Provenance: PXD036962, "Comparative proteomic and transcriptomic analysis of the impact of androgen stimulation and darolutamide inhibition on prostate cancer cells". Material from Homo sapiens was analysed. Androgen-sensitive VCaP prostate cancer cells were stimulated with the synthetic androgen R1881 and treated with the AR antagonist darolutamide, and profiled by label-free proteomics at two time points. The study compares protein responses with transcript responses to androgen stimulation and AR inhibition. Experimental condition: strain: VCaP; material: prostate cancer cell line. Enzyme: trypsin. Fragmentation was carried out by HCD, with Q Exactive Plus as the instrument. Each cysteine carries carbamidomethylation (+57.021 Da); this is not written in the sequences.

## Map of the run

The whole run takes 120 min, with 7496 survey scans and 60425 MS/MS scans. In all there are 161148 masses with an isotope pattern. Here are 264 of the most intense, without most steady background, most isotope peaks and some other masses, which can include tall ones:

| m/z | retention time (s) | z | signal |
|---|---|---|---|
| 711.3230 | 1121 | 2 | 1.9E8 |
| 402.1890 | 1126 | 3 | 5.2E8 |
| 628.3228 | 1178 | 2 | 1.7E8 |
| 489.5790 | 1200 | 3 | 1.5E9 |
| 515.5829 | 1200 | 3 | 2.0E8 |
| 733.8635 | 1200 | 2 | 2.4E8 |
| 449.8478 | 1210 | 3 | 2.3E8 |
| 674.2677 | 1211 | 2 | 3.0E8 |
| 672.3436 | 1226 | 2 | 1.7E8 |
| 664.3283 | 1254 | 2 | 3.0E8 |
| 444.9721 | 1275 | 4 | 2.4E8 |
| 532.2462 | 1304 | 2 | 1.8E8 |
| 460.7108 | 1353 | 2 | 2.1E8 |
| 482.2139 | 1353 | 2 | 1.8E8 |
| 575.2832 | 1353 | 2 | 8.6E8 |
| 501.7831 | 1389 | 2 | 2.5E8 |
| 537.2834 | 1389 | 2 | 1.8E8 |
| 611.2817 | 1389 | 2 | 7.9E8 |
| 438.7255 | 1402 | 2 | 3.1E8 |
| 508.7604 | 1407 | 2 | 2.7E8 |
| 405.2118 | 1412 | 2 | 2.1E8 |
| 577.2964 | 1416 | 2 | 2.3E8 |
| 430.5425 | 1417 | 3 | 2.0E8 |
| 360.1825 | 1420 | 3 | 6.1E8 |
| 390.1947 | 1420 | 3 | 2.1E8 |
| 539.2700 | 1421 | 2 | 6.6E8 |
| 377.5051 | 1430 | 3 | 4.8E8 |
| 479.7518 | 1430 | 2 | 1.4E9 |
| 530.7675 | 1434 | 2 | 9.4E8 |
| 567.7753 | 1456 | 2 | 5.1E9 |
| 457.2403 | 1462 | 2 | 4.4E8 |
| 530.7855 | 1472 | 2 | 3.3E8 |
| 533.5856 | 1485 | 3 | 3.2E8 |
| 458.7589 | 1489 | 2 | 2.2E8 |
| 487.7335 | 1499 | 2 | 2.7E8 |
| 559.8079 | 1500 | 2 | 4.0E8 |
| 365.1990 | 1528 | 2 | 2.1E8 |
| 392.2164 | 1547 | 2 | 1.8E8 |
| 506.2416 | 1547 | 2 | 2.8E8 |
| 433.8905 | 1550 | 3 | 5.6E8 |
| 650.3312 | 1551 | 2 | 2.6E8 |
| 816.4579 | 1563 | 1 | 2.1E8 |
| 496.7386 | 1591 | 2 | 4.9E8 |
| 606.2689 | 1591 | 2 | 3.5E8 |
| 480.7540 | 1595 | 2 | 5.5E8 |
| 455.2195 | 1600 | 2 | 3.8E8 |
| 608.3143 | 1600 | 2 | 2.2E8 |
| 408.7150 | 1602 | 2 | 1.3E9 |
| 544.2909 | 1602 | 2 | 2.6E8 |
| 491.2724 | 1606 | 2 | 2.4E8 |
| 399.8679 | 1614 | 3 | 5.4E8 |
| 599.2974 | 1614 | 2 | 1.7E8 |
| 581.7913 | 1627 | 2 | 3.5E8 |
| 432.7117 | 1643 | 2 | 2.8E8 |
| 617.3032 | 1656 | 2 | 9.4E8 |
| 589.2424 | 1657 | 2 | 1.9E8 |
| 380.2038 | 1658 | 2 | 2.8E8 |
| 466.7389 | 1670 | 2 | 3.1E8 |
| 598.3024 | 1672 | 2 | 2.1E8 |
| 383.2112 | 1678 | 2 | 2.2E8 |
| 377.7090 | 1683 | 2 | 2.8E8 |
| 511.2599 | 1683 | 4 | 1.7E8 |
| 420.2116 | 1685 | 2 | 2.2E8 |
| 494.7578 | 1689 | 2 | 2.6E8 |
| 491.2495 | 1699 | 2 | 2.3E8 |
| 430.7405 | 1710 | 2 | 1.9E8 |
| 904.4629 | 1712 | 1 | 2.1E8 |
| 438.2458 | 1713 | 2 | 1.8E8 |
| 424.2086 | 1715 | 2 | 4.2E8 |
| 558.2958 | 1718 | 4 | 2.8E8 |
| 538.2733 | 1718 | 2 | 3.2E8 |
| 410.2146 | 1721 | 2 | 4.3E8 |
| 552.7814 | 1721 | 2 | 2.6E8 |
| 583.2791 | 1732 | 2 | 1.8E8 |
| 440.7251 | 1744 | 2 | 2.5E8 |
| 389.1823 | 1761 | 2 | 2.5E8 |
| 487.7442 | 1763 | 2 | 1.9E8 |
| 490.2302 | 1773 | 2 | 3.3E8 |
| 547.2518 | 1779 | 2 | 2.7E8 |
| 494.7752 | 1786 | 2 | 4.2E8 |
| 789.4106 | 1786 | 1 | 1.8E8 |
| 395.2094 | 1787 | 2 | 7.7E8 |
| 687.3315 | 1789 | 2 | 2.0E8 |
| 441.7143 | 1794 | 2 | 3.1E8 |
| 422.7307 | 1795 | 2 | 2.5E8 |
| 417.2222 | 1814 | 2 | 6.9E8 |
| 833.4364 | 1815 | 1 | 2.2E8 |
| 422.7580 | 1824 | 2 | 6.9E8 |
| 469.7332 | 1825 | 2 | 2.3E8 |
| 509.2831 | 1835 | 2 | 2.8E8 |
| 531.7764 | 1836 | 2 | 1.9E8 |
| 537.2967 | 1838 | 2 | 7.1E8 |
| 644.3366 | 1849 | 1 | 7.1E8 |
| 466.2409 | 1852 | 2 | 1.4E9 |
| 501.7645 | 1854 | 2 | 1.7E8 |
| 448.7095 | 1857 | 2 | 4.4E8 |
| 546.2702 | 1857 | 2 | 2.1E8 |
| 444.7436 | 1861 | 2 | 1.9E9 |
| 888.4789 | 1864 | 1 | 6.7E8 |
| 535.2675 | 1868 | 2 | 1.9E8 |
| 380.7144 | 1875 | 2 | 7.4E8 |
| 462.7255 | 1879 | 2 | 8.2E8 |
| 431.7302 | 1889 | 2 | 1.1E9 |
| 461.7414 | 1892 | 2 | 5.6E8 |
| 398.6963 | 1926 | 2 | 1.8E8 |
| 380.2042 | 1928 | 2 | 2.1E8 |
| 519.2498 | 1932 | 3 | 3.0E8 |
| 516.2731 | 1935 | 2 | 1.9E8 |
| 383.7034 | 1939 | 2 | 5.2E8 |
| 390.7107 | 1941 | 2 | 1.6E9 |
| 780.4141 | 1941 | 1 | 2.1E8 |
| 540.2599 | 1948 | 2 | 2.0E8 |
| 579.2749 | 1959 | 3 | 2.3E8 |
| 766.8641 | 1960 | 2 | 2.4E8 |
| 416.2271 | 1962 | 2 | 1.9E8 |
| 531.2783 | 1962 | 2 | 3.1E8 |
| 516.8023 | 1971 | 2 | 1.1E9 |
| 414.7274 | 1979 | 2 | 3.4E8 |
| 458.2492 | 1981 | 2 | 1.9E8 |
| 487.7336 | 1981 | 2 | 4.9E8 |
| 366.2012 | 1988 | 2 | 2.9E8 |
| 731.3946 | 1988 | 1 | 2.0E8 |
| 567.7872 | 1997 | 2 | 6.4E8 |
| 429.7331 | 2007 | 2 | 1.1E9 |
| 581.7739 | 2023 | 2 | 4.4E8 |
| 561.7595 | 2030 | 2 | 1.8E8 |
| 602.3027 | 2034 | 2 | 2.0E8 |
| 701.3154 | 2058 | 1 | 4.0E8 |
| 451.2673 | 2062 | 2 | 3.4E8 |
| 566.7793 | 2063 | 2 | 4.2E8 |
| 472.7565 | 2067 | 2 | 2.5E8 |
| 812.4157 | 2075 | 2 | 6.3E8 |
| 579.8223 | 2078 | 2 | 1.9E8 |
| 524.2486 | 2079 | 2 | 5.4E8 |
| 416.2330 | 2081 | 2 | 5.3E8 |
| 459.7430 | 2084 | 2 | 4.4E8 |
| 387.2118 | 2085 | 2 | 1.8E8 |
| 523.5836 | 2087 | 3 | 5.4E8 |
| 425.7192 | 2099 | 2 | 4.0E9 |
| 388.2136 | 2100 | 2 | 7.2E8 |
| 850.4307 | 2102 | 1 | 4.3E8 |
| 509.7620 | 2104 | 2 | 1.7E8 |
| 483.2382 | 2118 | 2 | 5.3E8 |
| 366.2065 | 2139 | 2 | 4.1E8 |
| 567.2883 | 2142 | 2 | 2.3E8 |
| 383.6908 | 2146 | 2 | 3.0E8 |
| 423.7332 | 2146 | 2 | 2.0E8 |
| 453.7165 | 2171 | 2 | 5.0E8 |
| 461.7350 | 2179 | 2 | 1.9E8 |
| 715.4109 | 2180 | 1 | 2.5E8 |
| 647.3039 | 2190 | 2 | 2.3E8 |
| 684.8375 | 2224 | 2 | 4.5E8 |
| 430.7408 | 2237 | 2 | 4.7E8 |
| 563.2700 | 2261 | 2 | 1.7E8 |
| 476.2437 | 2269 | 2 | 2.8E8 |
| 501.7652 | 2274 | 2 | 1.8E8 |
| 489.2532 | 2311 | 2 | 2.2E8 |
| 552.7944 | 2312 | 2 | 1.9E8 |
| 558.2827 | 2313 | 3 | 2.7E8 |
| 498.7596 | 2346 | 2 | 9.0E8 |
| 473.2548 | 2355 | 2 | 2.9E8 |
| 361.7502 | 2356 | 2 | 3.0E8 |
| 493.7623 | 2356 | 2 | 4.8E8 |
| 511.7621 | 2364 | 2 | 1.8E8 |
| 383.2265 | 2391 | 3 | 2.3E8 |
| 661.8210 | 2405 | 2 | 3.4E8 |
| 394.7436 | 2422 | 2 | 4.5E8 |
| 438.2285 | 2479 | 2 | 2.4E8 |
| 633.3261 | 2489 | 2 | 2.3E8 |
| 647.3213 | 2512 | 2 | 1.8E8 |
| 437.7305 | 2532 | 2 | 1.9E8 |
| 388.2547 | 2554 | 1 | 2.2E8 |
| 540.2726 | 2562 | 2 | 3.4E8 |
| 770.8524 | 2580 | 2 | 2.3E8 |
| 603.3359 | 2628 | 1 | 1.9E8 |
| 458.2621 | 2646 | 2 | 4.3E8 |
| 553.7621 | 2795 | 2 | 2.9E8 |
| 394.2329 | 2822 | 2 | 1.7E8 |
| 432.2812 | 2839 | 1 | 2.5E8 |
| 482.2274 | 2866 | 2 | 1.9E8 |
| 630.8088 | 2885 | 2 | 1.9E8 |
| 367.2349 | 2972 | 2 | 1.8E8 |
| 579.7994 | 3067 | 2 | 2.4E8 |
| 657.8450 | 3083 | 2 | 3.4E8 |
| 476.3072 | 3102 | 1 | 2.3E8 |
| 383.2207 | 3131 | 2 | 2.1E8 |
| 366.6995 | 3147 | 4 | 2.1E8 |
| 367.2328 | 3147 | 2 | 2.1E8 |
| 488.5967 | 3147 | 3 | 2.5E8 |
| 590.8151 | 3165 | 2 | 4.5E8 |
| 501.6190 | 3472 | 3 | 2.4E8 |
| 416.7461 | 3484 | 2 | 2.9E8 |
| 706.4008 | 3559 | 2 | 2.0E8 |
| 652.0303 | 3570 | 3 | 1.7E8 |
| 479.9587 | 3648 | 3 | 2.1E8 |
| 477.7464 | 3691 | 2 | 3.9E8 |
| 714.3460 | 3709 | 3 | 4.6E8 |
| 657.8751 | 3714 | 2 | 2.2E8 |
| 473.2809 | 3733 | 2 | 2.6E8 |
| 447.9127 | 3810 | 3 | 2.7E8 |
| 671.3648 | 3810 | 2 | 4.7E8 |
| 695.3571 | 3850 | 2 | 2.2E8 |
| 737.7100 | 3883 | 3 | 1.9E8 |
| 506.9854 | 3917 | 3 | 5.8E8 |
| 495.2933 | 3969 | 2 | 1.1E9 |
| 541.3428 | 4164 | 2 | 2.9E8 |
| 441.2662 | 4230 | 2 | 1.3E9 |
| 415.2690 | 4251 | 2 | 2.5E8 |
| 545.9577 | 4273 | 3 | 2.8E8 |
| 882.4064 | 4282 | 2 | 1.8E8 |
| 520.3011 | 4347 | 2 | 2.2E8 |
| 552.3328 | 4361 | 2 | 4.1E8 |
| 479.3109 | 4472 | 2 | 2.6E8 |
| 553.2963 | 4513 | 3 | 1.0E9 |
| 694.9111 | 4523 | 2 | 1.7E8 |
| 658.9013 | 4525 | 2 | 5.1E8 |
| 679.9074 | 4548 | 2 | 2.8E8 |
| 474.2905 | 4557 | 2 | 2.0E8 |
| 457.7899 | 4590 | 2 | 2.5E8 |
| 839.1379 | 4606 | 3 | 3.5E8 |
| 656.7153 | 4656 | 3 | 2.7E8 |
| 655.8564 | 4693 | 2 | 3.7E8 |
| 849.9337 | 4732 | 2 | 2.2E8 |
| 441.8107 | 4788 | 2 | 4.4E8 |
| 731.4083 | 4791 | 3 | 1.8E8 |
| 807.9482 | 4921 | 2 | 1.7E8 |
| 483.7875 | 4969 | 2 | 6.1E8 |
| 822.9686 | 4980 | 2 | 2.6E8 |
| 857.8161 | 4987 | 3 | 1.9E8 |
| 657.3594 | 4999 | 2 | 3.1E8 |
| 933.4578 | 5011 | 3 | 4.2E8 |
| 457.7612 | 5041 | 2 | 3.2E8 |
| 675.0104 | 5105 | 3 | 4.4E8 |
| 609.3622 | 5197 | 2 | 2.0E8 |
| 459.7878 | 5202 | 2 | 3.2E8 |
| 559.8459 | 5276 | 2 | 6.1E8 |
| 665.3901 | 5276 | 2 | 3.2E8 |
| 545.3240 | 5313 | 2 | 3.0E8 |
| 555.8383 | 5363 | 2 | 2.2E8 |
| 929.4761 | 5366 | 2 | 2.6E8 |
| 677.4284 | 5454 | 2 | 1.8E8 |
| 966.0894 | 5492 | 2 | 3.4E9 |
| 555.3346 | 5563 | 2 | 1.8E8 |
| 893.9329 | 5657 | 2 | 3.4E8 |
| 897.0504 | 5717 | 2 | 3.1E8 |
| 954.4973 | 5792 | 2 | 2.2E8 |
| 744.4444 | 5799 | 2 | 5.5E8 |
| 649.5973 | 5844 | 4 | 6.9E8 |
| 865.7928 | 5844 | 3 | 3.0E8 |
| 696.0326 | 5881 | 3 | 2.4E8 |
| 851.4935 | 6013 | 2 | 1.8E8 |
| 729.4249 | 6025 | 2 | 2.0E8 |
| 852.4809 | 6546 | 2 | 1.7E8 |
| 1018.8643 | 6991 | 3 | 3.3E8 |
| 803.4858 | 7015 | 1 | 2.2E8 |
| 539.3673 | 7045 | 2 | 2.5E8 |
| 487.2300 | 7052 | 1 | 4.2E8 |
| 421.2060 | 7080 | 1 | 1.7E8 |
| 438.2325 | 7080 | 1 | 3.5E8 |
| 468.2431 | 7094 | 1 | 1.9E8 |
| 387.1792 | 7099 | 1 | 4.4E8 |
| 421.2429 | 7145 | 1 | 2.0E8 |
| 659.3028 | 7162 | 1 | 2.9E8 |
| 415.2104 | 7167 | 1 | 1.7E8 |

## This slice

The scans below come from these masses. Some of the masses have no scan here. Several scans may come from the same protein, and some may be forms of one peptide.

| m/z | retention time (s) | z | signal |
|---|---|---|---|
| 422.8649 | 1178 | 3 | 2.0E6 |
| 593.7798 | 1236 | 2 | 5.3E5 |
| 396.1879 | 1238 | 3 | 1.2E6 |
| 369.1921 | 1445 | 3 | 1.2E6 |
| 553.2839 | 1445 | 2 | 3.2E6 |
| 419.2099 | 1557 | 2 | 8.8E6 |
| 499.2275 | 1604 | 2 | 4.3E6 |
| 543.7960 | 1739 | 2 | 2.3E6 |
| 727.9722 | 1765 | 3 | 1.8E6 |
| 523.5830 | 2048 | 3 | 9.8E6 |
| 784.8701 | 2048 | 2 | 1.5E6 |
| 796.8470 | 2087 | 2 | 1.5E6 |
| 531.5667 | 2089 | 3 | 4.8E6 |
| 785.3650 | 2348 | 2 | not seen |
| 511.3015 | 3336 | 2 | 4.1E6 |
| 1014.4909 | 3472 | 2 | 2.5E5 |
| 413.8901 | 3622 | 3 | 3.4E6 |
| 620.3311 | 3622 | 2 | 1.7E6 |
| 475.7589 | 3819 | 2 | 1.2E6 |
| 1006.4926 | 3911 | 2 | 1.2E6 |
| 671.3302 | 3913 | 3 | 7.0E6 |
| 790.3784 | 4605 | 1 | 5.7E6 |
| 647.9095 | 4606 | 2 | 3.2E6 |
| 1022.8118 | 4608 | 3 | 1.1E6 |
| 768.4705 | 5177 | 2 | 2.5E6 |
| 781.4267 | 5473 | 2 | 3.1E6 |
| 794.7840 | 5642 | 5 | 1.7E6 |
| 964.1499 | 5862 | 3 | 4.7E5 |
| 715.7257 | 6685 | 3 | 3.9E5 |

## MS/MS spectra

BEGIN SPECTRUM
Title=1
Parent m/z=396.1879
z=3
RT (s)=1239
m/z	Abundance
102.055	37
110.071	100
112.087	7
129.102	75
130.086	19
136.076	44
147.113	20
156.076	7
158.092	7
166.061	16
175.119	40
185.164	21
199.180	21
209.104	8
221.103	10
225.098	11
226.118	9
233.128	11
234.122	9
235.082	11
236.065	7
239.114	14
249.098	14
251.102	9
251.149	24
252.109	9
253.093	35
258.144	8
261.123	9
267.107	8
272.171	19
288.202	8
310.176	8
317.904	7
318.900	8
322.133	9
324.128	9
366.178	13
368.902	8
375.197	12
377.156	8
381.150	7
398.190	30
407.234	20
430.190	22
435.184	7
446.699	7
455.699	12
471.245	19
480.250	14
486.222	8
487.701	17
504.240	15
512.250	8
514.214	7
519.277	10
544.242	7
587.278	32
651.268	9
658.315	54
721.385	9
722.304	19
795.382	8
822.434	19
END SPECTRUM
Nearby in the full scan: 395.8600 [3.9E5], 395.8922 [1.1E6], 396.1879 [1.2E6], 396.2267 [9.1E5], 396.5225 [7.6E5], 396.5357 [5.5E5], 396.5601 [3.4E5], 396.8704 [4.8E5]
Fragment annotation: 175.12 y1 | 375.20 y3 | 504.24 y4 | 651.27 y5 | 722.30 y6 | 430.19 y7++ | 487.70 y8++ | 544.24 y9++ | 233.13 b4++ | 158.09 y1-NH3 | 486.22 y4-H2O | 587.28 y5-CH4SO | 658.32 y6-CH4SO | 398.19 y7-CH4SO++ | 455.70 y8-CH4SO++ | 310.18 b3-H2O | 185.16 a2 | 324.13 DHA internal | 366.18 LDH internal | 102.06 immonium E | 110.07 immonium H | 112.09 immonium R-NH3
Proposed peptides:
* VLDHAM(+15.99)EAER: 99%
From: Spectrin beta chain, non-erythrocytic 2 (SPTBN2, O15020)

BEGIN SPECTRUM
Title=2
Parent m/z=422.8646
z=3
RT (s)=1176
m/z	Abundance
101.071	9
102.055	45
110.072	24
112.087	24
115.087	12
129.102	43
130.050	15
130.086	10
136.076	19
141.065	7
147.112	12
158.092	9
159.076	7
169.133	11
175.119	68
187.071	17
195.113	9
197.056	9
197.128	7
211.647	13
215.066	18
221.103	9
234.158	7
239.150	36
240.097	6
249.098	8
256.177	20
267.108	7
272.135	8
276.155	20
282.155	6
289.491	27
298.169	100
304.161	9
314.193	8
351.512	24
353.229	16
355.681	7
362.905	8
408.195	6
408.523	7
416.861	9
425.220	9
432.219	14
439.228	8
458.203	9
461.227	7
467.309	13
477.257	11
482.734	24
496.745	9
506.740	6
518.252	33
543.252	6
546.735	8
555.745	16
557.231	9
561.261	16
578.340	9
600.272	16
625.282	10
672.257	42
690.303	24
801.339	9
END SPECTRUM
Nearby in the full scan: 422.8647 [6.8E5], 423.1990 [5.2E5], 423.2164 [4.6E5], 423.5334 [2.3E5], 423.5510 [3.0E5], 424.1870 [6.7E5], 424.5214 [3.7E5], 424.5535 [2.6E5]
Fragment annotation: 175.12 y1 | 298.17 y4++ | 355.68 y5++ | 351.51 y8+++ | 215.07 b2 | 557.23 b5 | 672.26 b6 | 546.74 b9++ | 158.09 y1-NH3 | 314.19 y2-NH3 | 477.26 y3-NH3 | 425.22 y6-NH3++ | 482.73 y7-NH3++ | 518.25 y8-NH3++ | 197.06 b2-H2O | 187.07 a2 | 416.86 parent-H2O+++ | 102.06 immonium E | 112.09 immonium R-NH3 | 136.08 immonium Y
Proposed peptides:
* (+27.99)-GEADRDTYRR: 35%
* none of these: 65%
From: Small ribosomal subunit protein eS10 (RPS10, P46783), if the peptide is right

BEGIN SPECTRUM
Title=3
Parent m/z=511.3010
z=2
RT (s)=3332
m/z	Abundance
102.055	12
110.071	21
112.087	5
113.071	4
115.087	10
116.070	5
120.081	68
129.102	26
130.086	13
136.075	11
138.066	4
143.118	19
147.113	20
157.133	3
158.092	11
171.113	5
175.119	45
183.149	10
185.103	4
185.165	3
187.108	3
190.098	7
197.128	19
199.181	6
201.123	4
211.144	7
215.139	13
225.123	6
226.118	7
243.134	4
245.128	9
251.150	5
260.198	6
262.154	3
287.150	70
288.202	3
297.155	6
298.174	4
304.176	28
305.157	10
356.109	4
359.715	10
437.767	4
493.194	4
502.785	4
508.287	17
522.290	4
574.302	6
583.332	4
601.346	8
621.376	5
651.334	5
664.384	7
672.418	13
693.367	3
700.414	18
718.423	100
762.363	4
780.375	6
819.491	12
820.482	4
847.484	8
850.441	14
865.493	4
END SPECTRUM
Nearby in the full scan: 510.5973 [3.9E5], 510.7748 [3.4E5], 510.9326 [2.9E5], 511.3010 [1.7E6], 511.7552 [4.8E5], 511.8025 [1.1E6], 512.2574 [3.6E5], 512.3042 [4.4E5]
Fragment annotation: 175.12 y1 | 508.29 y4 | 621.38 y5 | 718.42 y6 | 359.72 y6++ | 437.77 y7++ | 304.18 b2 | 601.35 b5 | 700.41 b6 | 847.48 b7 | 158.09 y1-NH3 | 305.16 y2-NH3 | 287.15 b2-NH3 | 583.33 b5-H2O | 672.42 a6 | 819.49 a7 | 502.79 parent-NH3++ | 183.15 PI-CO internal | 187.11 SV internal | 201.12 IS internal | 211.14 PI internal | 298.17 PIS internal | 112.09 immonium R-NH3 | 120.08 immonium F
Proposed peptides:
* FRPISVFR: 99%
From: DDB1- and CUL4-associated factor 1 (DCAF1, Q9Y4B6)

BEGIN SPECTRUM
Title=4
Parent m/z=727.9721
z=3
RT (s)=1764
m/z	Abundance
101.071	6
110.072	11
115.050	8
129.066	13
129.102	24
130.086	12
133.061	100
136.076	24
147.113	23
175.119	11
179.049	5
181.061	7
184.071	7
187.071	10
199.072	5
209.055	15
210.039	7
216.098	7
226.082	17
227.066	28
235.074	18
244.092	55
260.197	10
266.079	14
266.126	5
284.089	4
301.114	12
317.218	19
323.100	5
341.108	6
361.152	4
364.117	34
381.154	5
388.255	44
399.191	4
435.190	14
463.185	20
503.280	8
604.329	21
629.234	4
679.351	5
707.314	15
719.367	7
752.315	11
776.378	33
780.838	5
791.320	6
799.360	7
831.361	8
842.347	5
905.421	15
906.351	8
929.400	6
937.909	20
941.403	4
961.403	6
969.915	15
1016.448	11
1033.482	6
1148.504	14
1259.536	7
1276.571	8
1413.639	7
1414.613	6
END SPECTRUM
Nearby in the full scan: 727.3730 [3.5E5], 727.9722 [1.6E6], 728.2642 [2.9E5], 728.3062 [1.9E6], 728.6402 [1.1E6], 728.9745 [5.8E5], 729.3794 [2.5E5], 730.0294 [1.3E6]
Fragment annotation: 147.11 y1 | 260.20 y2 | 317.22 y3 | 388.26 y4 | 503.28 y5 | 604.33 y6 | 719.37 y7 | 776.38 y8 | 905.42 y9 | 1033.48 y10 | 1148.50 y11 | 1276.57 y12 | 1413.64 y13 | 707.31 y13++ | 780.84 y14++ | 831.36 y15++ | 941.40 y17++ | 969.92 y18++ | 244.09 b2 | 301.11 b3 | 906.35 b8 | 129.10 y1-H2O | 130.09 y1-NH3 | 1016.45 y10-NH3 | 1259.54 y12-NH3 | 799.36 y15-CH4SO++ | 937.91 y18-CH4SO++ | 961.40 y18-NH3++ | 226.08 b2-H2O | 227.07 b2-NH3 | 284.09 b3-NH3 | 341.11 b4-NH3 | 842.35 b8-CH4SO | 216.10 a2 | 115.05 GG internal | 129.07 AG internal | 187.07 EG internal | 266.13 HQ internal | 381.15 HQD internal | 101.07 immonium Q | 110.07 immonium H | 136.08 immonium Y
Proposed peptides:
* DQGGYTM(+15.99)HQDQEGDTDAGLK: 99%
From: Microtubule-associated protein tau (MAPT, P10636)

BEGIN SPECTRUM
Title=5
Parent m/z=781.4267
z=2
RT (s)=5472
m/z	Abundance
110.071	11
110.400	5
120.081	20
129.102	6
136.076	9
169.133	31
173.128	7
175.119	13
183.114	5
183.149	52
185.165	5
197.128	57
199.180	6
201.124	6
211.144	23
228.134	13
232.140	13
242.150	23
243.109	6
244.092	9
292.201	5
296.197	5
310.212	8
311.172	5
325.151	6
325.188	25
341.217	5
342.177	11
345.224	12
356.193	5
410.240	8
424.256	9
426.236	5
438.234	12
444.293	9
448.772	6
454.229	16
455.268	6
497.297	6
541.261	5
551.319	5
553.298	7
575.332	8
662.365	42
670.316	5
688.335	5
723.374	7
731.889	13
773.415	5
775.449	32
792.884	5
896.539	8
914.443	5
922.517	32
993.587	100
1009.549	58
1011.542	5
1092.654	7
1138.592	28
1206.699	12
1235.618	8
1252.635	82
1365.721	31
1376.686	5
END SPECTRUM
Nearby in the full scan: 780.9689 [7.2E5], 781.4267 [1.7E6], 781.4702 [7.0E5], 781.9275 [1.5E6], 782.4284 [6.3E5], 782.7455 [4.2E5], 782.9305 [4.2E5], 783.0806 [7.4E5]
Fragment annotation: 175.12 y1 | 232.14 y2 | 345.22 y3 | 444.29 y4 | 575.33 y5 | 662.37 y6 | 775.45 y7 | 922.52 y8 | 1009.55 y9 | 1138.59 y10 | 1252.64 y11 | 1365.72 y12 | 731.89 y13++ | 197.13 b2 | 310.21 b3 | 424.26 b4 | 553.30 b5 | 1235.62 y11-NH3 | 723.37 y13-NH3++ | 292.20 b3-H2O | 169.13 a2 | 173.13 IS-CO internal | 183.11 IS-H2O internal | 183.15 PI-CO internal | 201.12 IS internal | 211.14 PI internal | 228.13 IN internal | 244.09 NE internal | 325.19 PIN internal | 454.23 PINE internal | 541.26 PINES internal | 120.08 immonium F
Proposed peptides:
* VPINESFISMVIGR: 99%
From: WASH complex subunit 5 (WASHC5, Q12768)
Looks chimeric with: GALINVPPPFLGLPR/2 at m/z 780.97, with 242.15 b3 | 896.54 y8 | 993.59 y9 | 1092.65 y10 | 1206.70 y11

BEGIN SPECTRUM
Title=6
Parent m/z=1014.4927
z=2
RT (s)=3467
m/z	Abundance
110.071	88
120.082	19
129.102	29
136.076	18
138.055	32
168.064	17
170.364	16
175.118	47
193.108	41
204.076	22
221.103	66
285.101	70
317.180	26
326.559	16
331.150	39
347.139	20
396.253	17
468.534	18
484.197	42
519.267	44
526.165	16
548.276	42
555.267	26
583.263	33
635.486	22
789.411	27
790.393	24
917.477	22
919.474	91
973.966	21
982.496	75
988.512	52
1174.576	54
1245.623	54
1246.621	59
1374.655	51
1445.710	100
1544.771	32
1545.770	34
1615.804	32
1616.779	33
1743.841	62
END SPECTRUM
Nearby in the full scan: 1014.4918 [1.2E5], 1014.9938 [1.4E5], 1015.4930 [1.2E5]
Fragment annotation: 175.12 y1 | 548.28 y6 | 789.41 y8 | 917.48 y9 | 988.51 y10 | 1174.58 y11 | 1245.62 y12 | 1374.66 y13 | 1445.71 y14 | 1544.77 y15 | 1615.80 y16 | 1743.84 y17 | 285.10 b2 | 484.20 b4 | 583.26 b5 | 221.10 b2-CH4SO | 519.27 b5-CH4SO | 555.27 a5 | 347.14 M(+15.99)QA internal | 110.07 immonium H | 1246.62 y12 isotope | 1545.77 y15 isotope
Proposed peptides:
* HM(+15.99)QAVAEAWAQLQGSSAAR: 99%
From: Spectrin beta chain, non-erythrocytic 2 (SPTBN2, O15020)

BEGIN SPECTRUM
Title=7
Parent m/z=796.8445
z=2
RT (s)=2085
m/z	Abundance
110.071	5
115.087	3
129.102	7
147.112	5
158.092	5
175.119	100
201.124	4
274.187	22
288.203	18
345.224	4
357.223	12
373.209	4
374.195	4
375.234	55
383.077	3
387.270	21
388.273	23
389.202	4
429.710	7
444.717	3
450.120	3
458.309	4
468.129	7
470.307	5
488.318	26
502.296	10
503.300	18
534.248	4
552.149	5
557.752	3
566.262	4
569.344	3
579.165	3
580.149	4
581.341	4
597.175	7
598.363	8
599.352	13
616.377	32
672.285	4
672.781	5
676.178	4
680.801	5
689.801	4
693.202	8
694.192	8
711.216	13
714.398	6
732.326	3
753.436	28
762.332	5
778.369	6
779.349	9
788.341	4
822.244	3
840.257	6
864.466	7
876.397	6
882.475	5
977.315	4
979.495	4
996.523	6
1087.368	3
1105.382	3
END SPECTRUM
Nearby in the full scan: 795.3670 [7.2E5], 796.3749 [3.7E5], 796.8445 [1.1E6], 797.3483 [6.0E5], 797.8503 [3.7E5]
Fragment annotation: 175.12 y1 | 288.20 y2 | 375.23 y3 | 488.32 y4 | 616.38 y5 | 753.44 y6 | 882.48 y7 | 996.52 y8 | 689.80 y11++ | 468.13 b4 | 597.18 b5 | 711.22 b6 | 840.26 b7 | 977.32 b8 | 1105.38 b9 | 158.09 y1-NH3 | 357.22 y3-H2O | 470.31 y4-H2O | 598.36 y5-H2O | 599.35 y5-NH3 | 864.47 y7-H2O | 979.50 y8-NH3 | 450.12 b4-H2O | 579.17 b5-H2O | 580.15 b5-NH3 | 693.20 b6-H2O | 694.19 b6-NH3 | 822.24 b7-H2O | 1087.37 b9-H2O | 788.34 parent-NH3++ | 201.12 LS internal | 383.08 ND(+23.96)E internal | 110.07 immonium H
Proposed peptides:
* VDNDENEHQLSLR with an aluminium ion in place of three protons (+23.958 Da); the site is not settled: 90%
From: Nucleophosmin (NPM1, P06748)

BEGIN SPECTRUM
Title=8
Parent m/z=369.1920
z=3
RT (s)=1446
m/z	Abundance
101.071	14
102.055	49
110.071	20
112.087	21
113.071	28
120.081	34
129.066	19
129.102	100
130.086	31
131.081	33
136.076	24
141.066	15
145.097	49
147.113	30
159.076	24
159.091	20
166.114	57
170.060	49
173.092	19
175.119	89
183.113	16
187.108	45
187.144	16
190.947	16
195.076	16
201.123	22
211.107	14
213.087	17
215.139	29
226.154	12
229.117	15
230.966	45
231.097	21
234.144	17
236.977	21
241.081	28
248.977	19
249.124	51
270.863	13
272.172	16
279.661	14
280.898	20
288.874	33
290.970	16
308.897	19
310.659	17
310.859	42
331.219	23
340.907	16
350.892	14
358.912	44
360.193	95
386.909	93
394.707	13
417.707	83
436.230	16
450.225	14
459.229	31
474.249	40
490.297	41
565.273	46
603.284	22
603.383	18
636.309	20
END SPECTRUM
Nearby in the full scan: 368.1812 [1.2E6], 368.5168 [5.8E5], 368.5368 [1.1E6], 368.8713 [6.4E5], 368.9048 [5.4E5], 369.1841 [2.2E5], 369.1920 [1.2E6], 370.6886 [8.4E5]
Fragment annotation: 175.12 y1 | 331.22 y2 | 166.11 y2++ | 310.66 y5++ | 360.19 y6++ | 417.71 y7++ | 474.25 y8++ | 159.08 b2 | 603.28 y5-NH3 | 141.07 b2-H2O | 131.08 a2 | 112.09 immonium R-NH3
Proposed peptides:
* GTIDVSSDRR: 99%
From: Leucine-rich repeat-containing protein 41 (LRRC41, Q15345)

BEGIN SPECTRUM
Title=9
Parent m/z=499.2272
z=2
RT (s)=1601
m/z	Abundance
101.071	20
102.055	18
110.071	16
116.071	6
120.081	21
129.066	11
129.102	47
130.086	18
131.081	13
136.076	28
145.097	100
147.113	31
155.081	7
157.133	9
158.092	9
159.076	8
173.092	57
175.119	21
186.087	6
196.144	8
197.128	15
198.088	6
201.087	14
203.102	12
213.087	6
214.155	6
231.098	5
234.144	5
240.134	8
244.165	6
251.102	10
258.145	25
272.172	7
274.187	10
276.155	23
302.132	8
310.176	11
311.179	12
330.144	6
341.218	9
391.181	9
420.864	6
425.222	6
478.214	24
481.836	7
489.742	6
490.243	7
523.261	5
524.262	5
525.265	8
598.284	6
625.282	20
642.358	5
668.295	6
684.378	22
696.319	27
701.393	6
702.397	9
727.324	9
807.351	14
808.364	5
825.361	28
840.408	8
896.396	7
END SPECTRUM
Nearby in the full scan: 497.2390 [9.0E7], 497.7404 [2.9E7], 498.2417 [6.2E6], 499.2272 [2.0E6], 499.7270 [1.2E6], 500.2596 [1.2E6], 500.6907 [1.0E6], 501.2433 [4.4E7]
Fragment annotation: 147.11 y1 | 276.16 y2 | 391.18 y3 | 478.21 y4 | 625.28 y5 | 696.32 y6 | 825.36 y7 | 896.40 y8 | 173.09 b2 | 302.13 b3 | 129.10 y1-H2O | 130.09 y1-NH3 | 258.15 y2-H2O | 231.10 y4-NH3++ | 807.35 y7-H2O | 155.08 b2-H2O | 145.10 a2 | 201.09 AE internal | 102.06 immonium E | 120.08 immonium F
Proposed peptides:
* TAEAFSDEK: 99%
From: tRNA (guanine(37)-N(1))-methyltransferase (TRMT5, Q32P41)

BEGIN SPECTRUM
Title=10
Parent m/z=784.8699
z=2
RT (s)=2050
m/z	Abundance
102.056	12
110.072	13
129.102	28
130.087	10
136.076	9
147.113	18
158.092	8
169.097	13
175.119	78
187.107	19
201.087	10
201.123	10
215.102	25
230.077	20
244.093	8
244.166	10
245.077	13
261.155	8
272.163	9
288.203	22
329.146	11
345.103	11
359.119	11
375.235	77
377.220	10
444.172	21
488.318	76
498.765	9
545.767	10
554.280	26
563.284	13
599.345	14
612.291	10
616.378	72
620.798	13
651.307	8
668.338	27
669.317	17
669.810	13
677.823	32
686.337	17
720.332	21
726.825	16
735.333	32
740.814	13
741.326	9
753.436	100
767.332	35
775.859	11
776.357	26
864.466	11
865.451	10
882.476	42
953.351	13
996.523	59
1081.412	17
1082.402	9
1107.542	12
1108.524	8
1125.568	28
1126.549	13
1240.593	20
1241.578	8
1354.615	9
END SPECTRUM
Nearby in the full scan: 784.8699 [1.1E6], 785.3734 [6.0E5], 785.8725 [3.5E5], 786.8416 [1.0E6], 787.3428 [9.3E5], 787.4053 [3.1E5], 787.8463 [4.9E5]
Compared with scan 7, the neutral mass is about 23.95 Da lighter. Shared peaks include scan 7's y1, y2, y3, y4, y5, y6, y7 and y8. Moved by the same mass, divided by the ion's charge: scan 7's b4 to 444.17, b8 to 953.35, b9 to 1081.41, y11++ to 677.82.
Fragment annotation: 175.12 y1 | 288.20 y2 | 375.24 y3 | 488.32 y4 | 616.38 y5 | 753.44 y6 | 377.22 y6++ | 882.48 y7 | 996.52 y8 | 498.77 y8++ | 1125.57 y9 | 563.28 y9++ | 1240.59 y10 | 620.80 y10++ | 677.82 y11++ | 735.33 y12++ | 215.10 b2 | 329.15 b3 | 444.17 b4 | 953.35 b8 | 1081.41 b9 | 158.09 y1-NH3 | 599.35 y5-NH3 | 864.47 y7-H2O | 865.45 y7-NH3 | 554.28 y9-H2O++ | 612.29 y10-NH3++ | 726.83 y12-NH3++ | 187.11 a2 | 775.86 parent-H2O++ | 776.36 parent-NH3++ | 201.12 LS internal | 230.08 DN internal | 244.09 EN internal | 245.08 DE internal | 345.10 DND internal | 359.12 NDE internal | 102.06 immonium E | 110.07 immonium H
Proposed peptides:
* VDNDENEHQLSLR: 99%
From: Nucleophosmin (NPM1, P06748)

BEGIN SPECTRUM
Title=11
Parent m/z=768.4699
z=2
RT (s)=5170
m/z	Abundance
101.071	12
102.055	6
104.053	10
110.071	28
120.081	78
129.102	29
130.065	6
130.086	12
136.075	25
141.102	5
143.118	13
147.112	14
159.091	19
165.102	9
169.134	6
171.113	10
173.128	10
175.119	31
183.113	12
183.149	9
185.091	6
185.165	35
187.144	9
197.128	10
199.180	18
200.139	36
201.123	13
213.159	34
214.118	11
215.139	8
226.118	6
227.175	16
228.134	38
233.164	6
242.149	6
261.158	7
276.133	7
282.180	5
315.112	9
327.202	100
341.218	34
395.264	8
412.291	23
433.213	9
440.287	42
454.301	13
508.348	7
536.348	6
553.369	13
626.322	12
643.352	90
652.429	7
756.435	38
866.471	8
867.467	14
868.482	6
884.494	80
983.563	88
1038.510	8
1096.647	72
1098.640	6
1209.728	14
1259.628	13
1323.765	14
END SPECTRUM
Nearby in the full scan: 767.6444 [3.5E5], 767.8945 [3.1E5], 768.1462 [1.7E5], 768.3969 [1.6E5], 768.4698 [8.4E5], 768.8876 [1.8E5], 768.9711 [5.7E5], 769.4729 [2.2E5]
Fragment annotation: 175.12 y1 | 433.21 y4 | 643.35 y6 | 756.44 y7 | 884.49 y8 | 983.56 y9 | 1096.65 y10 | 1209.73 y11 | 1323.77 y12 | 213.16 b2 | 327.20 b3 | 440.29 b4 | 553.37 b5 | 626.32 y6-NH3 | 867.47 y8-NH3 | 536.35 b5-NH3 | 185.17 a2 | 412.29 a4 | 173.13 LS-CO internal | 183.11 LS-H2O internal | 199.18 IL-CO internal | 200.14 NI-CO internal | 201.12 LS internal | 214.12 VN internal | 227.18 IL internal | 228.13 NI internal | 242.15 QL internal | 341.22 NIL internal | 454.30 ILVQ internal | 101.07 immonium Q
Proposed peptides:
* LVNILVQLPLSGNR: 99%
From: Dual E2 ubiquitin-conjugating enzyme/E3 ubiquitin-protein ligase BIRC6 (BIRC6, Q9NR09)

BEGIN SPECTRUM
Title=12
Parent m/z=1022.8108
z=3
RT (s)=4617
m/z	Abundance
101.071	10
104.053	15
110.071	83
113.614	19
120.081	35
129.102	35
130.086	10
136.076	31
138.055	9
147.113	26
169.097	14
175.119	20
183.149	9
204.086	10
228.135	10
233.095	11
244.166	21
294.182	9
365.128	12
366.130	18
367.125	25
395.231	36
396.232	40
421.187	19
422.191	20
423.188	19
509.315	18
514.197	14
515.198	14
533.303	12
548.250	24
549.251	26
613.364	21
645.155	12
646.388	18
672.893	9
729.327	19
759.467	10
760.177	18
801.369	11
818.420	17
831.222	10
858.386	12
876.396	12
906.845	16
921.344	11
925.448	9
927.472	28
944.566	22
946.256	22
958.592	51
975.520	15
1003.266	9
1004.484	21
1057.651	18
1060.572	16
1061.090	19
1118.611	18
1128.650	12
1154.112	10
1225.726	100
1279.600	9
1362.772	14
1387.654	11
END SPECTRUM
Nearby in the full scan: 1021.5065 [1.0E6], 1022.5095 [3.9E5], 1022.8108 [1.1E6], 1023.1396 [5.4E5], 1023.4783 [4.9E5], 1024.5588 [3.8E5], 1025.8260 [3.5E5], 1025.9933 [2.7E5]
Fragment annotation: 175.12 y1 | 533.30 y5 | 646.39 y6 | 759.47 y7 | 944.57 y9 | 1057.65 y10 | 1225.73 y12 | 613.36 y12++ | 1362.77 y13 | 975.52 y18++ | 1060.57 y20++ | 921.34 b16++ | 672.89 y13-H2O++ | 104.05 immonium M | 110.07 immonium H | 136.08 immonium Y
Proposed peptides:
* GCMHCDADGLHSLSYHPALNAILAVTSR: 90%
From: Dual E2 ubiquitin-conjugating enzyme/E3 ubiquitin-protein ligase BIRC6 (BIRC6, Q9NR09)

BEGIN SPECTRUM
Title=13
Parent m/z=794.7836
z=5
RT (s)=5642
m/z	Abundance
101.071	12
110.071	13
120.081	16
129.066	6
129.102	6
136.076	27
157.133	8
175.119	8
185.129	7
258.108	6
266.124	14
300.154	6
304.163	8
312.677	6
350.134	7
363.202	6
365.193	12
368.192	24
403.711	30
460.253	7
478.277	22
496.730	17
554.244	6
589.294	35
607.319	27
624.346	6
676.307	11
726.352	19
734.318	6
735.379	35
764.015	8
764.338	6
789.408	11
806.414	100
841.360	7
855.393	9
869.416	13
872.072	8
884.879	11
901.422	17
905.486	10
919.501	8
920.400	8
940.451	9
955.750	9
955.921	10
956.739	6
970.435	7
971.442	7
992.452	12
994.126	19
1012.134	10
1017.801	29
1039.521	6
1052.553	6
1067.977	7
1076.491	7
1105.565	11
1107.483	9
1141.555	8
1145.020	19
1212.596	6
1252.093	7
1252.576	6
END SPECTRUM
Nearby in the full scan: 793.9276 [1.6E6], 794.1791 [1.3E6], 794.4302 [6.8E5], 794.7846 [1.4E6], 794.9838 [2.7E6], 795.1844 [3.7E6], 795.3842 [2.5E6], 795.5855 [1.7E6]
Fragment annotation: 175.12 y1 | 363.20 y3 | 589.29 y5 | 726.35 y6 | 855.39 y7 | 992.45 y8 | 496.73 y8++ | 1107.48 y9 | 554.24 y9++ | 676.31 y11++ | 841.36 y14++ | 884.88 y15++ | 920.40 y16++ | 955.92 y17++ | 1076.49 y19++ | 1145.02 y20++ | 1252.09 y22++ | 901.42 y24+++ | 994.13 y26+++ | 1017.80 y27+++ | 266.12 b2 | 365.19 b3 | 478.28 b4 | 607.32 b5 | 304.16 b5++ | 735.38 b6 | 368.19 b6++ | 806.41 b7 | 403.71 b7++ | 919.50 b8 | 460.25 b8++ | 1105.57 b10 | 1067.98 y19-NH3++ | 157.13 AL-CO internal | 185.13 AL internal | 258.11 EQ internal | 300.15 LAD internal | 350.13 ADY internal | 101.07 immonium Q | 110.07 immonium H | 136.08 immonium Y
Proposed peptides:
* HQVLEQALADYAQTIHQLAASSQDMIDHEHPESTR: 99%
From: Spectrin beta chain, non-erythrocytic 2 (SPTBN2, O15020)

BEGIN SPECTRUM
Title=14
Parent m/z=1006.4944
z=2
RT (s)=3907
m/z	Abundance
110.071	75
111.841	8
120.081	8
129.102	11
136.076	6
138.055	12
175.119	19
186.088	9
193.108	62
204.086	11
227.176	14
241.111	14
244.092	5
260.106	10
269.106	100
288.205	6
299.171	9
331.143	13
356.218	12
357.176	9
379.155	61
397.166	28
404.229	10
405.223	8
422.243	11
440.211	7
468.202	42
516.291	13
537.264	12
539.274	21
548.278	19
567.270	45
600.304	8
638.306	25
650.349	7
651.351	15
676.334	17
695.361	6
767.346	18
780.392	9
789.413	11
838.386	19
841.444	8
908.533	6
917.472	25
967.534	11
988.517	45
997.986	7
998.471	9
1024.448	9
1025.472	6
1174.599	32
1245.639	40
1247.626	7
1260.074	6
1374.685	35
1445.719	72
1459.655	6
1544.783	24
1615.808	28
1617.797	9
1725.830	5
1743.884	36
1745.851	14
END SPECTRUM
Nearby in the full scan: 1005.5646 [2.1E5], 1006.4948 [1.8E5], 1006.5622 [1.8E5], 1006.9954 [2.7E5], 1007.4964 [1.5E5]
Against scan 6, the neutral mass is about 16.00 Da lighter. Recurring here: that scan's y9, y10, y11, y12, y13, y14, y15 and y16. Shifted by that mass: that scan's b2 to 269.11, b4 to 468.20, b5 to 567.27.
Fragment annotation: 175.12 y1 | 404.23 y4 | 548.28 y6 | 676.33 y7 | 789.41 y8 | 917.47 y9 | 988.52 y10 | 1174.60 y11 | 1245.64 y12 | 1374.69 y13 | 1445.72 y14 | 1544.78 y15 | 1615.81 y16 | 1743.88 y17 | 269.11 b2 | 397.17 b3 | 468.20 b4 | 567.27 b5 | 638.31 b6 | 767.35 b7 | 838.39 b8 | 1024.45 b9 | 379.16 b3-H2O | 241.11 a2 | 440.21 a4 | 539.27 a5 | 997.99 parent-NH3++ | 186.09 QG internal | 260.11 MQ internal | 299.17 QAV internal | 331.14 MQA internal | 110.07 immonium H
Proposed peptides:
* HMQAVAEAWAQLQGSSAAR: 99%
From: Spectrin beta chain, non-erythrocytic 2 (SPTBN2, O15020)

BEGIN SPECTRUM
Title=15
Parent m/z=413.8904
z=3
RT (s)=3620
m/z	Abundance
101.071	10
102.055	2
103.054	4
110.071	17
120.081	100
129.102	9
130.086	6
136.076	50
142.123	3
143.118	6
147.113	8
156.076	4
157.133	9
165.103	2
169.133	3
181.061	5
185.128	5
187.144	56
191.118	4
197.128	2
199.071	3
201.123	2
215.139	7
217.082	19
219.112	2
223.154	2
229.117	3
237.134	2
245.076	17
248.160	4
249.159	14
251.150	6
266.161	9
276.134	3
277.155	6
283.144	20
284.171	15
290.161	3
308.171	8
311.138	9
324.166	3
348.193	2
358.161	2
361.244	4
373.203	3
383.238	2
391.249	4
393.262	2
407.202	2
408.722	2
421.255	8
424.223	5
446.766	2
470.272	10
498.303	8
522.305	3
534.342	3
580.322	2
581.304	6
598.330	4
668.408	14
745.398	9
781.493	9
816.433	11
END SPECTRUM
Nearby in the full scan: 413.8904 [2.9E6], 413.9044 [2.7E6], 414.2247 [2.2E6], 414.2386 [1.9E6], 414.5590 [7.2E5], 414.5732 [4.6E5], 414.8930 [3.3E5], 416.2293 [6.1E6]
Fragment annotation: 147.11 y1 | 284.17 y2 | 383.24 y3 | 470.27 y4 | 598.33 y5 | 745.40 y6 | 373.20 y6++ | 816.43 y7 | 408.72 y7++ | 311.14 b2 | 424.22 b3 | 129.10 y1-H2O | 130.09 y1-NH3 | 266.16 y2-H2O | 580.32 y5-H2O | 581.30 y5-NH3 | 283.14 a2 | 157.13 LA-CO internal | 185.13 LA internal | 191.12 AF-CO internal | 219.11 AF internal | 237.13 VH internal | 249.16 YL-CO internal | 276.13 FQ internal | 277.16 YL internal | 324.17 SVH internal | 348.19 YLA internal | 101.07 immonium Q | 110.07 immonium H | 120.08 immonium F | 136.08 immonium Y
Proposed peptides:
* FYLAFQSVHK: 99%
From: WASH complex subunit 5 (WASHC5, Q12768)
Looks chimeric with: TLDELGIHLTK/3 at m/z 413.90, with 215.14 b2 | 248.16 y2 | 361.24 y3 | 498.30 y4 | 668.41 y6 | 781.49 y7

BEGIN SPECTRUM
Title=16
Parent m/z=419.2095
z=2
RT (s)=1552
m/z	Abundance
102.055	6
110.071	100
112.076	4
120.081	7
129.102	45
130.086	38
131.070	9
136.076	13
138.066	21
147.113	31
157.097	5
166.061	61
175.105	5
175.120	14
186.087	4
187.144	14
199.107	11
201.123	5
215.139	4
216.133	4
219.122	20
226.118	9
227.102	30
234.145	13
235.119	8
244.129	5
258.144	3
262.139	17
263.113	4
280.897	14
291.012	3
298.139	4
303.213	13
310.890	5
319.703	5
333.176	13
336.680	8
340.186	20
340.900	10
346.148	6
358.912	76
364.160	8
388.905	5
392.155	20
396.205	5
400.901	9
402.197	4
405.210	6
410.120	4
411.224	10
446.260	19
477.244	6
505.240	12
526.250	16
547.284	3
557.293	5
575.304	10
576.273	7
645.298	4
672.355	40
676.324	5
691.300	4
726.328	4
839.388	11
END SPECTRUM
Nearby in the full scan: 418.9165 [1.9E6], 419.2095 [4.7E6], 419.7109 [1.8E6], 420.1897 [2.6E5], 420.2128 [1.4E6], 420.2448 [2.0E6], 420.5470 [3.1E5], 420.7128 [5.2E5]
Fragment annotation: 147.11 y1 | 262.14 y2 | 333.18 y3 | 446.26 y4 | 575.30 y5 | 672.36 y6 | 336.68 y6++ | 166.06 b1 | 263.11 b2 | 392.16 b3 | 505.24 b4 | 576.27 b5 | 691.30 b6 | 129.10 y1-H2O | 130.09 y1-NH3 | 244.13 y2-H2O | 557.29 y5-H2O | 138.07 a1 | 235.12 a2 | 364.16 a3 | 477.24 a4 | 199.11 PE-CO internal | 227.10 PE internal | 340.19 PEL internal | 411.22 PELA internal | 526.25 PELAD internal | 102.06 immonium E | 110.07 immonium H
Proposed peptides:
* (+27.99)-HPELADK: 90%
From: Small ribosomal subunit protein eS10 (RPS10, P46783) (or a close relative)

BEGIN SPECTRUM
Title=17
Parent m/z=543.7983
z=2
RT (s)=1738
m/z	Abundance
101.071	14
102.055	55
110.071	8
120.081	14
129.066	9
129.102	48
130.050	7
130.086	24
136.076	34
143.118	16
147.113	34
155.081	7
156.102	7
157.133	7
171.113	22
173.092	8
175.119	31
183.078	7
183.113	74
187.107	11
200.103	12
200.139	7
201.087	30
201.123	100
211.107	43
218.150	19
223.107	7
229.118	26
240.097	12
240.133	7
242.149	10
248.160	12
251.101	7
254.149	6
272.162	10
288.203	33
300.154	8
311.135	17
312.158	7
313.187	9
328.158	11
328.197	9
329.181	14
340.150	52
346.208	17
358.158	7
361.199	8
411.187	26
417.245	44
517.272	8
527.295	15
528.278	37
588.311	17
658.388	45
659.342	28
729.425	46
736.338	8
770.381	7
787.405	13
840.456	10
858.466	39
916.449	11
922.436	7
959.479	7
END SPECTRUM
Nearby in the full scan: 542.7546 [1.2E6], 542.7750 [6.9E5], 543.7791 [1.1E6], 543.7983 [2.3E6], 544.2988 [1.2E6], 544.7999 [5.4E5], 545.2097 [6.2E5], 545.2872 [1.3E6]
Fragment annotation: 147.11 y1 | 218.15 y2 | 346.21 y3 | 417.25 y4 | 658.39 y6 | 729.43 y7 | 858.47 y8 | 229.12 b2 | 358.16 b3 | 129.10 y1-H2O | 130.09 y1-NH3 | 200.14 y2-H2O | 328.20 y3-H2O | 329.18 y3-NH3 | 528.28 y5-NH3 | 840.46 y8-H2O | 211.11 b2-H2O | 340.15 b3-H2O | 411.19 b4-H2O | 102.06 a1 | 201.12 a2 | 173.09 EA-CO internal | 183.08 EA-H2O internal | 200.10 QA internal | 201.09 EA internal | 242.15 IQ internal | 300.15 VEA internal | 313.19 AIQ internal | 101.07 immonium Q
Proposed peptides:
* EVEAIQAQAK: 90%
From: Spectrin beta chain, non-erythrocytic 2 (SPTBN2, O15020)

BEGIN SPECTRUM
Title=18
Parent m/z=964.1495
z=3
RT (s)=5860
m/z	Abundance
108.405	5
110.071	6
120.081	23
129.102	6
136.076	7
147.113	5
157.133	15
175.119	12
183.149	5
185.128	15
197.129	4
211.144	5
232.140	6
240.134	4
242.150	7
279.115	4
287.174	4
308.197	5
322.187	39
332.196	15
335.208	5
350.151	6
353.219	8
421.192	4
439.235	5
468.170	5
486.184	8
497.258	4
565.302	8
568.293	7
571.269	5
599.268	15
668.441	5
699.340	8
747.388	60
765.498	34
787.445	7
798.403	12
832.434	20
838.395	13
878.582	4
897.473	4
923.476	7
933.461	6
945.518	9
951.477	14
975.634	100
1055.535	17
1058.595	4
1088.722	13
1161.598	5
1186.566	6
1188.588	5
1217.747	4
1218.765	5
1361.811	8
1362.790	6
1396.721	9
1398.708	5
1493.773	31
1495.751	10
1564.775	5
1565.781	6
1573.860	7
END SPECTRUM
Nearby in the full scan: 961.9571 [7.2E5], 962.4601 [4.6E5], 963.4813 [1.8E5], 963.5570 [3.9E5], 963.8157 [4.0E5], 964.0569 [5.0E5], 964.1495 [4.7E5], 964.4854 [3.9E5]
Fragment annotation: 175.12 y1 | 497.26 y4 | 568.29 y5 | 699.34 y6 | 798.40 y7 | 897.47 y8 | 1055.54 y10 | 1396.72 y13 | 1493.77 y14 | 747.39 y14++ | 185.13 b2 | 332.20 b3 | 157.13 a2 | 308.20 PPL internal | 350.15 FMA internal | 439.24 PPLM internal | 110.07 immonium H | 120.08 immonium F
Proposed peptides:
* AIFMADAFSELQAPPLMGTVVMAQGHR selected as M+2: 90%
From: MAD2L1-binding protein (MAD2L1BP, Q15013)

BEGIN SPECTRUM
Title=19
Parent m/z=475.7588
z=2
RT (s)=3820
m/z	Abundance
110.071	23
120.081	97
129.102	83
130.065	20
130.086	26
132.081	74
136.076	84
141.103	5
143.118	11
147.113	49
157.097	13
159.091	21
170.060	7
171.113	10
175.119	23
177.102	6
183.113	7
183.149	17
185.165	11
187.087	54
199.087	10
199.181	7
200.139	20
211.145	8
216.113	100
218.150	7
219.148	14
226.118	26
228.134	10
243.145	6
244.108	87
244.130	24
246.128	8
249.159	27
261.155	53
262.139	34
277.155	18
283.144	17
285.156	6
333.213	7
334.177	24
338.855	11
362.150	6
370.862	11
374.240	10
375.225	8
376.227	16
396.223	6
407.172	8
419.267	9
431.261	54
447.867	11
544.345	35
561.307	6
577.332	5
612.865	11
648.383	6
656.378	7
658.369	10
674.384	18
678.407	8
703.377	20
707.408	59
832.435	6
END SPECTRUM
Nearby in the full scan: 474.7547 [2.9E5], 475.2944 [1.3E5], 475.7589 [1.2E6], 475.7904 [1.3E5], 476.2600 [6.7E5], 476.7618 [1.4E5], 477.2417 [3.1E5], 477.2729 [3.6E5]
Fragment annotation: 147.11 y1 | 261.16 y2 | 374.24 y3 | 431.26 y4 | 544.35 y5 | 707.41 y6 | 244.11 b2 | 407.17 b3 | 129.10 y1-H2O | 130.09 y1-NH3 | 243.15 y2-H2O | 244.13 y2-NH3 | 216.11 a2 | 143.12 LG-CO internal | 171.11 LG internal | 200.14 LN-CO internal | 228.13 LN internal | 249.16 YL-CO internal | 277.16 YL internal | 285.16 GLN internal | 334.18 YLG internal | 136.08 immonium Y | 159.09 immonium W
Proposed peptides:
* GWYLGLNK: 99%
From: Isoform 3 of Fibroblast growth factor 13 (FGF13, Q92913-3) (or a close relative)

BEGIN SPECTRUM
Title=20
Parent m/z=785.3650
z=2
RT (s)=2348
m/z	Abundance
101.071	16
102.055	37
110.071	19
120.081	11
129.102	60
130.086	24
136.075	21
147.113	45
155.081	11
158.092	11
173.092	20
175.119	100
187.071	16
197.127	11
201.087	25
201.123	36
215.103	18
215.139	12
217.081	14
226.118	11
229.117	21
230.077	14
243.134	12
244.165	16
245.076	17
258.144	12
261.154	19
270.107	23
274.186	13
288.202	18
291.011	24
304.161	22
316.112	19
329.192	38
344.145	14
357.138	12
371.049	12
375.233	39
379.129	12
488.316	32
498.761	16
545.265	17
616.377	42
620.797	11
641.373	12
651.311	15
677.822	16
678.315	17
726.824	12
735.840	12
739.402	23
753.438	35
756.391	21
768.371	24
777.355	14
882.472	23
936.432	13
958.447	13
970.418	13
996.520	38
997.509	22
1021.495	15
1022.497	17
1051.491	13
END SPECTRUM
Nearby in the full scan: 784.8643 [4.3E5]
Compared with scan 10, this peptide measures about 0.99 Da heavier. Shared peaks include that scan's y3, y4, y5, y6, y7, y8, y8++ and y10++. Moved by the same mass, divided by the ion's charge: scan 10's y11++ to 678.32, y12++ to 735.84.
Fragment annotation: 175.12 y1 | 288.20 y2 | 375.23 y3 | 488.32 y4 | 616.38 y5 | 753.44 y6 | 882.47 y7 | 996.52 y8 | 498.76 y8++ | 620.80 y10++ | 678.32 y11++ | 735.84 y12++ | 215.10 b2 | 158.09 y1-NH3 | 726.82 y12-H2O++ | 101.07 immonium Q | 102.06 immonium E | 110.07 immonium H
Proposed peptides:
* VDN(+0.98)DENEHQLSLR: 90%
* VDNDENEHQLSLR selected as M+1: 10%
From: Nucleophosmin (NPM1, P06748)

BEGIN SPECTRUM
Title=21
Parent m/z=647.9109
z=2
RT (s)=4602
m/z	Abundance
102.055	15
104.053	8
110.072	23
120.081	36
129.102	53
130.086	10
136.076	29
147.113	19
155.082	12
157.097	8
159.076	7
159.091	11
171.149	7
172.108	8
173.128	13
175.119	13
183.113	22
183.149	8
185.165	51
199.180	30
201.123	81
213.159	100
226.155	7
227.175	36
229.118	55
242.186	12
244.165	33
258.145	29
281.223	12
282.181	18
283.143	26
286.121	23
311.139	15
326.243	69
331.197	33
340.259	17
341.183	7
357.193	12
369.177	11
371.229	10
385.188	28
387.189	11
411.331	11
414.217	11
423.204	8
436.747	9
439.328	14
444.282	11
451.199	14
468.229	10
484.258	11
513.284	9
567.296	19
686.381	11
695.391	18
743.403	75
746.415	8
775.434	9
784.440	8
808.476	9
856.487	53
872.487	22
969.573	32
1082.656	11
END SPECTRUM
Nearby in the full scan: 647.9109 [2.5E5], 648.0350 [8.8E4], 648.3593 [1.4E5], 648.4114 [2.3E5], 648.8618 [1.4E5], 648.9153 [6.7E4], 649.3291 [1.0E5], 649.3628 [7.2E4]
Fragment annotation: 147.11 y1 | 244.17 y2 | 331.20 y3 | 444.28 y4 | 686.38 y7 | 743.40 y8 | 856.49 y9 | 969.57 y10 | 1082.66 y11 | 213.16 b2 | 326.24 b3 | 439.33 b4 | 129.10 y1-H2O | 130.09 y1-NH3 | 226.16 y2-H2O | 185.17 a2 | 411.33 a4 | 340.26 LIL internal
Proposed peptides:
* VLILLGGNALSPK: 99%
From: MAD2L1-binding protein (MAD2L1BP, Q15013)

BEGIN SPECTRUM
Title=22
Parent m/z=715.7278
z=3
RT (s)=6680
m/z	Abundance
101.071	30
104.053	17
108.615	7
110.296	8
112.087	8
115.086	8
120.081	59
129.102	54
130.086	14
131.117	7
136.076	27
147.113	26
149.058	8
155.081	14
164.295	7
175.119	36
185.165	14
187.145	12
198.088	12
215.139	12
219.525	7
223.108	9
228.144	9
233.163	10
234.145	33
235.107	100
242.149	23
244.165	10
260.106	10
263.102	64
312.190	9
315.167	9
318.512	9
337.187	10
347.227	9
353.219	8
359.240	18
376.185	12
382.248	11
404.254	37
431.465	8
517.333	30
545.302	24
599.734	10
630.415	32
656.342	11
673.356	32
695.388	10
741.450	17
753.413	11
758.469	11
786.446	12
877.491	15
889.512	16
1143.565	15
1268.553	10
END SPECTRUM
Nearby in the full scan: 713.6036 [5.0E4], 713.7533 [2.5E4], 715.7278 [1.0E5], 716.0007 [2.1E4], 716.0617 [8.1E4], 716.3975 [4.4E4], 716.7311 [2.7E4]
Fragment annotation: 147.11 y1 | 234.15 y2 | 347.23 y3 | 404.25 y4 | 517.33 y5 | 630.42 y6 | 758.47 y7 | 889.51 y8 | 263.10 b2 | 376.19 b3 | 1143.57 b10 | 129.10 y1-H2O | 130.09 y1-NH3 | 741.45 y7-NH3 | 235.11 a2 | 155.08 GP internal | 242.15 LQ internal | 260.11 MQ internal | 101.07 immonium Q | 104.05 immonium M | 120.08 immonium F
Proposed peptides:
* DFLQGPVKEELMQLLGLSK: 99%
From: tRNA (guanine(37)-N(1))-methyltransferase (TRMT5, Q32P41)

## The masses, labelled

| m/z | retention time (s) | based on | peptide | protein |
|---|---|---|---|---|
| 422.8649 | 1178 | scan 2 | (+27.99)-GEADRDTYRR (only a guess) | RPS10, if the peptide is right |
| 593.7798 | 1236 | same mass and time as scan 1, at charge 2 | VLDHAM(+15.99)EAER | SPTBN2 |
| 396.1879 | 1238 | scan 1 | VLDHAM(+15.99)EAER | SPTBN2 |
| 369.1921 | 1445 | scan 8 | GTIDVSSDRR | LRRC41 |
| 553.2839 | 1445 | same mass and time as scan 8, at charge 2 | GTIDVSSDRR | LRRC41 |
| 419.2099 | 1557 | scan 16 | (+27.99)-HPELADK | RPS10 (or a close relative) |
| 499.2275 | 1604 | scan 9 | TAEAFSDEK | TRMT5 |
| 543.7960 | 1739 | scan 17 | EVEAIQAQAK | SPTBN2 |
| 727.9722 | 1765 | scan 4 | DQGGYTM(+15.99)HQDQEGDTDAGLK | MAPT |
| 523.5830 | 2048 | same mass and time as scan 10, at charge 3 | VDNDENEHQLSLR | NPM1 |
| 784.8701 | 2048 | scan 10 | VDNDENEHQLSLR | NPM1 |
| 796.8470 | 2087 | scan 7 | VDNDENEHQLSLR with an aluminium ion in place of three protons (+23.958 Da); the site is not settled | NPM1 |
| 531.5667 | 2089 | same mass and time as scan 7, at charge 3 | VDNDENEHQLSLR and an aluminium ion in place of three protons (+23.958 Da), position not fixed by the fragments | NPM1 |
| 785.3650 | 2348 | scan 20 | VDN(+0.98)DENEHQLSLR (modification uncertain) | NPM1 |
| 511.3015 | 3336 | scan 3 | FRPISVFR | DCAF1 |
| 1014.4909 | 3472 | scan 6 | HM(+15.99)QAVAEAWAQLQGSSAAR | SPTBN2 |
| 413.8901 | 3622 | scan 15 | FYLAFQSVHK | WASHC5 |
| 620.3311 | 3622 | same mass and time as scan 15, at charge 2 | FYLAFQSVHK | WASHC5 |
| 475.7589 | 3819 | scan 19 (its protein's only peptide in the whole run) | GWYLGLNK | FGF13 (or a close relative) (rests on one peptide) |
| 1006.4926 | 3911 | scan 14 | HMQAVAEAWAQLQGSSAAR | SPTBN2 |
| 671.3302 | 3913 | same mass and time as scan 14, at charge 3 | HMQAVAEAWAQLQGSSAAR | SPTBN2 |
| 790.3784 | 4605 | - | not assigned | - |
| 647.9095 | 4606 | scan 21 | VLILLGGNALSPK | MAD2L1BP |
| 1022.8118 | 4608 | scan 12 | GCMHCDADGLHSLSYHPALNAILAVTSR | BIRC6 |
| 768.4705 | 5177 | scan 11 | LVNILVQLPLSGNR | BIRC6 |
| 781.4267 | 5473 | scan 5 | VPINESFISMVIGR | WASHC5 |
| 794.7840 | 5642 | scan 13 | HQVLEQALADYAQTIHQLAASSQDMIDHEHPESTR | SPTBN2 |
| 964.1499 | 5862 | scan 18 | AIFMADAFSELQAPPLMGTVVMAQGHR selected as M+2 | MAD2L1BP |
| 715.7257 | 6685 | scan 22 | DFLQGPVKEELMQLLGLSK | TRMT5 |

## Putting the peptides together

- Scans 1, 6, 13, 14 and 17: 4 peptides of Spectrin beta chain, non-erythrocytic 2 (SPTBN2, O15020). These scans cover residues 296-305, 1438-1447, 1630-1664 and 1881-1899 of its 2390 residues.
- Scans 5 and 15: 2 peptides of WASH complex subunit 5 (WASHC5, Q12768). These scans cover residues 95-104 and 215-228 of its 1159 residues.
- Scans 9 and 22: 2 peptides of tRNA (guanine(37)-N(1))-methyltransferase (TRMT5, Q32P41). These scans cover residues 358-376 and 494-502 of its 509 residues.
- Scans 11 and 12: 2 peptides of Dual E2 ubiquitin-conjugating enzyme/E3 ubiquitin-protein ligase BIRC6 (BIRC6, Q9NR09). These scans cover residues 61-88 and 2925-2938 of its 4857 residues.
- Scans 18 and 21: 2 peptides of MAD2L1-binding protein (MAD2L1BP, Q15013). These scans cover residues 150-162 and 193-219 of its 274 residues.